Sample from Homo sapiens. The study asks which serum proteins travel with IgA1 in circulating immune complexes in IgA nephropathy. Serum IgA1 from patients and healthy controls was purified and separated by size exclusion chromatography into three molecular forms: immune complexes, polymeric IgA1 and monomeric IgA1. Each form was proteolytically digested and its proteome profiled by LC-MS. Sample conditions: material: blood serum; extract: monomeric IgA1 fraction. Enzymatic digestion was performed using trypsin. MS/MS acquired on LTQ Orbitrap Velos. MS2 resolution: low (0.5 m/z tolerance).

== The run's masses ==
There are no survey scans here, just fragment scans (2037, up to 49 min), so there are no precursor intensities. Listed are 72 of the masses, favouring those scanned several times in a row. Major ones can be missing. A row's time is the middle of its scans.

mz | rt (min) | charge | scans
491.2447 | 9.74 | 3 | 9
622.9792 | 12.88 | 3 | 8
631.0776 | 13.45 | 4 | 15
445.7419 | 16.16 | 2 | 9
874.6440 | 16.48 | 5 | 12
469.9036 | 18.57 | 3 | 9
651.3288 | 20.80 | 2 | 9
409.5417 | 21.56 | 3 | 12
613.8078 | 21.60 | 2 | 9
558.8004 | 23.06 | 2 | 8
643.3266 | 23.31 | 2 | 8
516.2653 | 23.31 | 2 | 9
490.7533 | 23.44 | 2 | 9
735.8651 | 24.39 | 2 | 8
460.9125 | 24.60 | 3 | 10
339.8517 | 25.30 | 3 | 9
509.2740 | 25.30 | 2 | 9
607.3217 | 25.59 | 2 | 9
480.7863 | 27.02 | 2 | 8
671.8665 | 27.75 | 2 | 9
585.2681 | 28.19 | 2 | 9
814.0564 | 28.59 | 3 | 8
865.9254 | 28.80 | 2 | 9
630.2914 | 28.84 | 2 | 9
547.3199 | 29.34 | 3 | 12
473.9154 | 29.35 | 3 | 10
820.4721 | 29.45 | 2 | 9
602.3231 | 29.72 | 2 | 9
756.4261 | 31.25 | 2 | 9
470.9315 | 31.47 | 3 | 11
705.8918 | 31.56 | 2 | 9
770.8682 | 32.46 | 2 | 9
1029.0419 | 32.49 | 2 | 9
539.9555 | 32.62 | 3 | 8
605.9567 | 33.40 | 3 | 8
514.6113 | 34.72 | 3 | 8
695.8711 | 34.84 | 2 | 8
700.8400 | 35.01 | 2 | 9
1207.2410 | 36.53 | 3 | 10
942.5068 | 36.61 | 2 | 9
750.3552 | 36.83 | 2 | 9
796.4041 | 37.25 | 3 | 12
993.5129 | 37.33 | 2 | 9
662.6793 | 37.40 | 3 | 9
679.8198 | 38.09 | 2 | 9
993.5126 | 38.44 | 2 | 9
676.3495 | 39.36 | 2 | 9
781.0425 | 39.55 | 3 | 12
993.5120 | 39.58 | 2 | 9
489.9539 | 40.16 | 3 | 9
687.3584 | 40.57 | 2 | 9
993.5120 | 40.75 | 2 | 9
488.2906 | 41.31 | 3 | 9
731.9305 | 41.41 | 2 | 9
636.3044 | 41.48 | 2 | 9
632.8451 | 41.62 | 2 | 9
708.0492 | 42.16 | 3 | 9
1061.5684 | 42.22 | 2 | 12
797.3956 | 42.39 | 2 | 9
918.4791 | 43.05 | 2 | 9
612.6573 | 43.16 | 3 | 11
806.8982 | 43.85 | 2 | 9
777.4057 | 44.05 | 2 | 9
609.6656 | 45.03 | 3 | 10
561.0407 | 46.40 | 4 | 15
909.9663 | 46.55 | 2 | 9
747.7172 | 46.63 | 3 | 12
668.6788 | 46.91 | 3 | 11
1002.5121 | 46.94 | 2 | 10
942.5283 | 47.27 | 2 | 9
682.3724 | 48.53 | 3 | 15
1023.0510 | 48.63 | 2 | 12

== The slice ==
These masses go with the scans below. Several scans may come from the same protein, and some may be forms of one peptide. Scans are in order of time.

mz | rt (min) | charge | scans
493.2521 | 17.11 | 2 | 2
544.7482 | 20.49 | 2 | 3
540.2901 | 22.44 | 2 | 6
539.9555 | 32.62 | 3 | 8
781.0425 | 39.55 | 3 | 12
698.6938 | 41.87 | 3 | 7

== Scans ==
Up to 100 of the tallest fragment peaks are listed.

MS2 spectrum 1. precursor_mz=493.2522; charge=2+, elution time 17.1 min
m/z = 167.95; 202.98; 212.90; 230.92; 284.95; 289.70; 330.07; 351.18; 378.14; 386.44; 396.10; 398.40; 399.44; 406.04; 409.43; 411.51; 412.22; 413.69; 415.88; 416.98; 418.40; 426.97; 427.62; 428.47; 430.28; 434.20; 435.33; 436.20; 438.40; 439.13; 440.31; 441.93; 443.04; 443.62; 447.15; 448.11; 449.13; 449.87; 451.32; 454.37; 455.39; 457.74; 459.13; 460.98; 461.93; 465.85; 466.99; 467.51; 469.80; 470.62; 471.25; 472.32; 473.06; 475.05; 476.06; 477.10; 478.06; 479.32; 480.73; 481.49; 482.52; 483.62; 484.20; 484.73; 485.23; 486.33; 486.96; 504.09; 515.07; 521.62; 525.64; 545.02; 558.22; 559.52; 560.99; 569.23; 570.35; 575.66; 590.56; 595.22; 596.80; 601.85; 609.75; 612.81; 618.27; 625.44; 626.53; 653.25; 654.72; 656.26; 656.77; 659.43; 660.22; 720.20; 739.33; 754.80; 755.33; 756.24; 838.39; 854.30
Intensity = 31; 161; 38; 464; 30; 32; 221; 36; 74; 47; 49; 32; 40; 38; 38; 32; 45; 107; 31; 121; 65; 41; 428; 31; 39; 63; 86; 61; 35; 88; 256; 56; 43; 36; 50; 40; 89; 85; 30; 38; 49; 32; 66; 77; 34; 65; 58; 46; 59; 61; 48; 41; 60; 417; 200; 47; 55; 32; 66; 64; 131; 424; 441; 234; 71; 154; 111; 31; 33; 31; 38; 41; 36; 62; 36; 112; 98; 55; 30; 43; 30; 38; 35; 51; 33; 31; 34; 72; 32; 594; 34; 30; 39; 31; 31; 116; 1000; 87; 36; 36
Proposed peptides:
1) TEVSSNHVL: 99%
From: Alpha-2-macroglobulin (A2M, P01023)
Peaks accounted for: 202.98: a2 | 230.92: b2 or y2 | 330.07: b3 | 416.98: b4 | 427.62: b8++ | 484.20: parent-H2O++ | 504.09: b5 | 569.23: y5 | 618.27: b6 | 656.26: y6 | 755.33: y7 | 756.24: y7 isotope | 854.30: b8

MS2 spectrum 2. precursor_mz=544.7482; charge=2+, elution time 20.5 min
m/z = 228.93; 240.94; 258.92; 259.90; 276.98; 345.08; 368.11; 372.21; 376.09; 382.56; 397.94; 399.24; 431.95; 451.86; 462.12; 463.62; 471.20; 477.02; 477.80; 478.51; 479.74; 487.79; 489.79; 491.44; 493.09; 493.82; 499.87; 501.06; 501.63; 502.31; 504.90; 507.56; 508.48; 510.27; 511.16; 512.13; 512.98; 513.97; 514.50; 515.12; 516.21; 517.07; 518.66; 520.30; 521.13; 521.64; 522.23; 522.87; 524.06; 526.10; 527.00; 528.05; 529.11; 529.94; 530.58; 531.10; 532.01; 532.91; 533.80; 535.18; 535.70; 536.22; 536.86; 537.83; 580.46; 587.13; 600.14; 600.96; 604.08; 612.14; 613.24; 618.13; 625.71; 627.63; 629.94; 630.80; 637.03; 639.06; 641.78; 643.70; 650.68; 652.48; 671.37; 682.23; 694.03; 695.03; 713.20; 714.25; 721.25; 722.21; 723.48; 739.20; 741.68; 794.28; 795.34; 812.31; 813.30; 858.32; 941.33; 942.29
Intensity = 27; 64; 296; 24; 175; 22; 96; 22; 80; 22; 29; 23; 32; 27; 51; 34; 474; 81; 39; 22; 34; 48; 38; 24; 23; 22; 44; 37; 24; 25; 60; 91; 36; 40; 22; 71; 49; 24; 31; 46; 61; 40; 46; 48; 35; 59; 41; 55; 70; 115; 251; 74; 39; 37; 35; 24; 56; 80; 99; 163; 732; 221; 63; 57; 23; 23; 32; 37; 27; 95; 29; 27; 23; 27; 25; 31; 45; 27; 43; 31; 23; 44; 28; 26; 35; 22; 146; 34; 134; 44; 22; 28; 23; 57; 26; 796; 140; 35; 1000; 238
Proposed peptides:
1) TEHPFTVEE: 99%
From: Alpha-2-macroglobulin (A2M, P01023)
Peaks accounted for: 258.92: y2-H2O | 276.98: y2 | 368.11: b3 | 376.09: y3 | 471.20: b8++ | 477.02: y4 | 535.70: parent-H2O++ | 612.14: b5 | 613.24: b5 isotope | 713.20: b6 | 714.25: b6 isotope | 721.25: y6 | 722.21: y6 isotope | 794.28: b7-H2O | 795.34: b7-H2O isotope | 812.31: b7 | 813.30: b7 isotope | 858.32: y7 | 941.33: b8 | 942.29: b8 isotope

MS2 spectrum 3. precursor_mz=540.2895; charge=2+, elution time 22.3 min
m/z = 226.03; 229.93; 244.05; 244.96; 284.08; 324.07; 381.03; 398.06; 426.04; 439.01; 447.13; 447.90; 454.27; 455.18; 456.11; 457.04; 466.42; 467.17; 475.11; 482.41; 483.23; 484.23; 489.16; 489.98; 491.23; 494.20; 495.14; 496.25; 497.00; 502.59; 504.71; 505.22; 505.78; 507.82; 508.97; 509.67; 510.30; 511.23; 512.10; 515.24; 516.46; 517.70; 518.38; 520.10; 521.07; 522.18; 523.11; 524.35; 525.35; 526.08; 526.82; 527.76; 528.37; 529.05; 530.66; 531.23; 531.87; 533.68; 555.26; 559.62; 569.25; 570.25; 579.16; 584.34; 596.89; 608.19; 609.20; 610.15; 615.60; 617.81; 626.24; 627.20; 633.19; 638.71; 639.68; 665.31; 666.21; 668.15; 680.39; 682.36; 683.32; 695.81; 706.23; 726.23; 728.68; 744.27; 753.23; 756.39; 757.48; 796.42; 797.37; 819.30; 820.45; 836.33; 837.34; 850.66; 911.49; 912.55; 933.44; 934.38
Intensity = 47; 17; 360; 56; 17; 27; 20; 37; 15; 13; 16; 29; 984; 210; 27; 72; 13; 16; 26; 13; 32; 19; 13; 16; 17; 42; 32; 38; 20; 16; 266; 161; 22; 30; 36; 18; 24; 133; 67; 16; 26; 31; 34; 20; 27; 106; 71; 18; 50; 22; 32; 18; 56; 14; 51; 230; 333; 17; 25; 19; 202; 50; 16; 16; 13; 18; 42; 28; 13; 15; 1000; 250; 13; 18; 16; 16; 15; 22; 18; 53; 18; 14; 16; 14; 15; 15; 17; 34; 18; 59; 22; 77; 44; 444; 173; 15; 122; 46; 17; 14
Proposed peptides:
1) APDNLDPIPK: 99%
From: Inter-alpha-trypsin inhibitor heavy chain H2 (ITIH2, P19823)
Peaks accounted for: 244.05: y2 | 381.03: b4-NH3 | 398.06: b4 | 454.27: y4 | 455.18: y4 isotope | 483.23: a5 | 494.20: b5-NH3 | 504.71: y9++ | 511.23: b5 | 531.23: parent-H2O++ | 569.25: y5 | 570.25: y5 isotope | 609.20: b6-NH3 | 626.24: b6 | 627.20: b6 isotope | 682.36: y6 | 683.32: y6 isotope | 796.42: y7 | 797.37: y7 isotope | 819.30: b8-NH3 | 820.45: b8-NH3 isotope | 836.33: b8 | 837.34: b8 isotope | 911.49: y8 | 912.55: y8 isotope

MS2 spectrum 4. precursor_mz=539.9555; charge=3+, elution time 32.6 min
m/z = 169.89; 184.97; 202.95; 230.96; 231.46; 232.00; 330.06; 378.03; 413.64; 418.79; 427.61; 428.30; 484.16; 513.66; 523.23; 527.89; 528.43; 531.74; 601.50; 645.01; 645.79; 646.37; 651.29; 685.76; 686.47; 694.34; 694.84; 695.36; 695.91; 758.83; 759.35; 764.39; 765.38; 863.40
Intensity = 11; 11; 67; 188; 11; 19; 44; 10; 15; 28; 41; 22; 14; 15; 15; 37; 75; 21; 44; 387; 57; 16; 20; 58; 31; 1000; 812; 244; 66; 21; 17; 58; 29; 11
Proposed peptides:
1) TEVSSNHVLIYLDK: 99%
From: Alpha-2-macroglobulin (A2M, P01023)
Peaks accounted for: 202.95: a2 | 230.96: b2 | 330.06: b3 | 418.79: b8-H2O++ | 427.61: b8++ | 531.74: b10-H2O++ | 601.50: y10++ | 645.01: y11++ | 694.34: y12++ | 758.83: y13++ | 764.39: y6 | 765.38: y6 isotope | 863.40: y7

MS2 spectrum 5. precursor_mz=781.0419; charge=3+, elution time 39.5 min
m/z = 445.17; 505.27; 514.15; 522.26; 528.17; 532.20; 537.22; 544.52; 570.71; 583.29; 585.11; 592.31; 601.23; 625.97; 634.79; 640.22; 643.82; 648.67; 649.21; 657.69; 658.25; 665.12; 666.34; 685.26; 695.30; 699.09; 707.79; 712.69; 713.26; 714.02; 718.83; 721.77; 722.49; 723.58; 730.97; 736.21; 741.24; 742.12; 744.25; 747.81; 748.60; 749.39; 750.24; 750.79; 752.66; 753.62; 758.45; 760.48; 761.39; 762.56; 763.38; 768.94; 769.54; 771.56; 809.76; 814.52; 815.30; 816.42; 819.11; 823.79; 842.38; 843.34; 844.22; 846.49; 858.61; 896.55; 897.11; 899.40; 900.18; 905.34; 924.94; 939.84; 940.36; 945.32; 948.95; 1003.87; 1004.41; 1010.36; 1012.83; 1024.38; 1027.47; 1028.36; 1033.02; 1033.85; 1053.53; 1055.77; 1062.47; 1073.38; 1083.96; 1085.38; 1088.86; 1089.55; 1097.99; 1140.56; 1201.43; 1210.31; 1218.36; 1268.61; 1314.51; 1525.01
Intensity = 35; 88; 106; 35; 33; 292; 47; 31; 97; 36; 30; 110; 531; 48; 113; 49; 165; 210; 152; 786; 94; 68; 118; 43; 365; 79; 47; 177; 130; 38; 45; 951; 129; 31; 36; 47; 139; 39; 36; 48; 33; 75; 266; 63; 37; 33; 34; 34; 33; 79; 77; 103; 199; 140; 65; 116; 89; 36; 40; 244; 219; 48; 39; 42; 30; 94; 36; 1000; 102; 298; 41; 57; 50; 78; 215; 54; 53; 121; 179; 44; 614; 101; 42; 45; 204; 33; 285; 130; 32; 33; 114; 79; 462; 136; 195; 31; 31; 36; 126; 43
Proposed peptides:
1) IYEDHDATQQLQGFYSQVAK: 90%
Peaks accounted for: 445.17: y4 | 514.15: y5-H2O or y9++ | 532.20: y5 | 537.22: b9++ | 570.71: y10++ | 592.31: b10-H2O++ | 601.23: b10++ | 634.79: y11++ | 649.21: b11-NH3++ or b11-H2O++ | 657.69: b11++ | 658.25: b5 | 695.30: y6 | 713.26: b12-NH3++ or b12-H2O++ | 721.77: b12++ | 741.24: b13-H2O++ | 749.39: y13++ | 750.24: b13++ | 823.79: b14++ | 842.38: y7 | 843.34: y7 isotope | 896.55: b15-H2O++ | 899.40: y8 | 905.34: b15++ | 945.32: b8 | 948.95: b16++ | 1010.36: y9-NH3 | 1012.83: b17++ | 1027.47: y9 | 1028.36: y9 isotope | 1033.02: y18++ | 1053.53: b18-H2O++ | 1062.47: b18++ | 1073.38: b9 | 1097.99: b19++ | 1140.56: y10 | 1201.43: b10 | 1268.61: y11 | 1314.51: b11

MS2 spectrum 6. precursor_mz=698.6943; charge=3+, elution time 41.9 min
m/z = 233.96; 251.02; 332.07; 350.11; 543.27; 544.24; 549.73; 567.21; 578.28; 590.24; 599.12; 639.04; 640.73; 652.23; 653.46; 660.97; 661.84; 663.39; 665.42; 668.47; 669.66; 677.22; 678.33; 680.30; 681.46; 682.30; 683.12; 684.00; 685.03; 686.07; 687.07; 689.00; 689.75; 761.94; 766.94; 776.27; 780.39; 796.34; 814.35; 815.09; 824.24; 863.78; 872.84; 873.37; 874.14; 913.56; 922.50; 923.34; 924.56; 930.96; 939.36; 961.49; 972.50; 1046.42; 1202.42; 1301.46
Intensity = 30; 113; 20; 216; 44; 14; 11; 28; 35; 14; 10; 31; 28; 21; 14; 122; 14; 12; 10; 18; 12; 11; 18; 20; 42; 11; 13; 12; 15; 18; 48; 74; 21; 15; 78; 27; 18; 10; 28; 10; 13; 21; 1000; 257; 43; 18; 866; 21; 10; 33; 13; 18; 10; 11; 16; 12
Proposed peptides:
1) M(ox)TTSGALFPSLVPGSRGASNK: 90%
From: Proteasomal ubiquitin receptor ADRM1 (ADRM1, Q16186)
Peaks accounted for: 332.07: b3-H2O | 350.11: b3 | 543.27: y11++ | 776.27: y8 | 872.84: y18++ | 873.37: y9 | 922.50: b9 | 923.34: b9 isotope

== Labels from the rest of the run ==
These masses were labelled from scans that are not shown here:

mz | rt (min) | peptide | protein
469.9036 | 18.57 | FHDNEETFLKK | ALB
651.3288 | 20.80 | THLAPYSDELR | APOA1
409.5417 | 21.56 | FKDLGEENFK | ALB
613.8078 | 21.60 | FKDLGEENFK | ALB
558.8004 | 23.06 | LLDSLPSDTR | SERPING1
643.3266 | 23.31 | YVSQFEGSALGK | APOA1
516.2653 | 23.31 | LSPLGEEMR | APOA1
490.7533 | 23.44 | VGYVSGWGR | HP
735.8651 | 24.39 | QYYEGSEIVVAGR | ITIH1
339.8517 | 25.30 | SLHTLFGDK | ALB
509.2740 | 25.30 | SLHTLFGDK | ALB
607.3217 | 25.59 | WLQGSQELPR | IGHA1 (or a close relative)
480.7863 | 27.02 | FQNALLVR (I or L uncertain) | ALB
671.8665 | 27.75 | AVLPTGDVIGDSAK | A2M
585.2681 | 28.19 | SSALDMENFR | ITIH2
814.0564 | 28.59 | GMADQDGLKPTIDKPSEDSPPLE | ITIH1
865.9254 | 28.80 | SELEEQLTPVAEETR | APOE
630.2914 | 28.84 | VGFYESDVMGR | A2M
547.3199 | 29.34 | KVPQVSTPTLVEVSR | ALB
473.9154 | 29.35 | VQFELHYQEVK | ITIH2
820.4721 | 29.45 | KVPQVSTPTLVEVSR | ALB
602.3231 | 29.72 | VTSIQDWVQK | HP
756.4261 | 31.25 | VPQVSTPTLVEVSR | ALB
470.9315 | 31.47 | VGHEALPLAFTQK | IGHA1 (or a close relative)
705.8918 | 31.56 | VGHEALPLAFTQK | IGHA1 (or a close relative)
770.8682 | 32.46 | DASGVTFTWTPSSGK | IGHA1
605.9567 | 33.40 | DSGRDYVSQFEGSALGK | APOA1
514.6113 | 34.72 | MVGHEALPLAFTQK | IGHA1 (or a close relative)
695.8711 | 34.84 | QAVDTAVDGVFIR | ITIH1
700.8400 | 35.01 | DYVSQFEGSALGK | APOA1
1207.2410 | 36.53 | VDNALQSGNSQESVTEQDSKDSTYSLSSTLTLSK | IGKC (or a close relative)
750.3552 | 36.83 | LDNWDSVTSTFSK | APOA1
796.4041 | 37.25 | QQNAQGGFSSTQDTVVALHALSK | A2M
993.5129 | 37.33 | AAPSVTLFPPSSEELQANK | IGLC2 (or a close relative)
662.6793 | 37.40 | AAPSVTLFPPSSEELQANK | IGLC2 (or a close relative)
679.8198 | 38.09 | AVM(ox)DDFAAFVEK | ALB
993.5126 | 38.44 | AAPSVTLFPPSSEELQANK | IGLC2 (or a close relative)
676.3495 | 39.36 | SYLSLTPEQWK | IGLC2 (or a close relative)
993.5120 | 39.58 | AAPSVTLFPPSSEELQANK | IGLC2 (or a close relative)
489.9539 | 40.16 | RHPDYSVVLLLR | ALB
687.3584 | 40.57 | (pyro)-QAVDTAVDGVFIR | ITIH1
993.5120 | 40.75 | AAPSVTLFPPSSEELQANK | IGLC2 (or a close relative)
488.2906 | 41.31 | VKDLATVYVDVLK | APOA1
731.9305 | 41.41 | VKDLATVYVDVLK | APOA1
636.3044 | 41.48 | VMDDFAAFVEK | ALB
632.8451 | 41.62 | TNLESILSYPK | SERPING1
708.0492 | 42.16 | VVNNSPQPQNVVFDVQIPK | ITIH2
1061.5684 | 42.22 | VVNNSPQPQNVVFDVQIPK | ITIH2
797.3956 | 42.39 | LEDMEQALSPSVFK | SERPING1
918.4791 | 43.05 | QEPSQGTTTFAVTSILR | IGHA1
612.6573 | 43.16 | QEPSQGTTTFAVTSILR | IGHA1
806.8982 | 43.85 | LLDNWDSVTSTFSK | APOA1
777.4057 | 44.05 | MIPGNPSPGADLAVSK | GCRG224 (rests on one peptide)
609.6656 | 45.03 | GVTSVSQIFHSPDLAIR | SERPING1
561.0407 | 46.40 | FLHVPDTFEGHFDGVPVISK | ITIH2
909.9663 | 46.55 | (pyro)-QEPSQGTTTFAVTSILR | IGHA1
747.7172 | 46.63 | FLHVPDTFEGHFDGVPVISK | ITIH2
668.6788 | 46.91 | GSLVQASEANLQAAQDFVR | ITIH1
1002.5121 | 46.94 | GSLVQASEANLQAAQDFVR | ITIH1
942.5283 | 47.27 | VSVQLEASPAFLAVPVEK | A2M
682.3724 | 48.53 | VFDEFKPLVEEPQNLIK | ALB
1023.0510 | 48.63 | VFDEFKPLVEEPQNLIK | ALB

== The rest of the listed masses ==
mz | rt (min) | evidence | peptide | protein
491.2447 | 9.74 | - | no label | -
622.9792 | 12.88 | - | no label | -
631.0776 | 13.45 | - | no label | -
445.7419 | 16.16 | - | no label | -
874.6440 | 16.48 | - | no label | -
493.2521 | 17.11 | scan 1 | TEVSSNHVL | A2M
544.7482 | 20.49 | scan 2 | TEHPFTVEE | A2M
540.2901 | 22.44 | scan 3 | APDNLDPIPK | ITIH2
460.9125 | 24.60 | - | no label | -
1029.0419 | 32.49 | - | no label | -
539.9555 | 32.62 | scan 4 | TEVSSNHVLIYLDK | A2M
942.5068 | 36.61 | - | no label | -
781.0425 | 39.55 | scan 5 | IYEDHDATQQLQGFYSQVAK | -
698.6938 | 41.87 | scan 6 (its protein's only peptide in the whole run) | M(ox)TTSGALFPSLVPGSRGASNK | ADRM1 (rests on one peptide)

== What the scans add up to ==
- Scans 1, 2 and 4: 3 peptides of Alpha-2-macroglobulin (A2M, P01023). These scans cover residues 215-223 and 1408-1421 of its 1474 residues.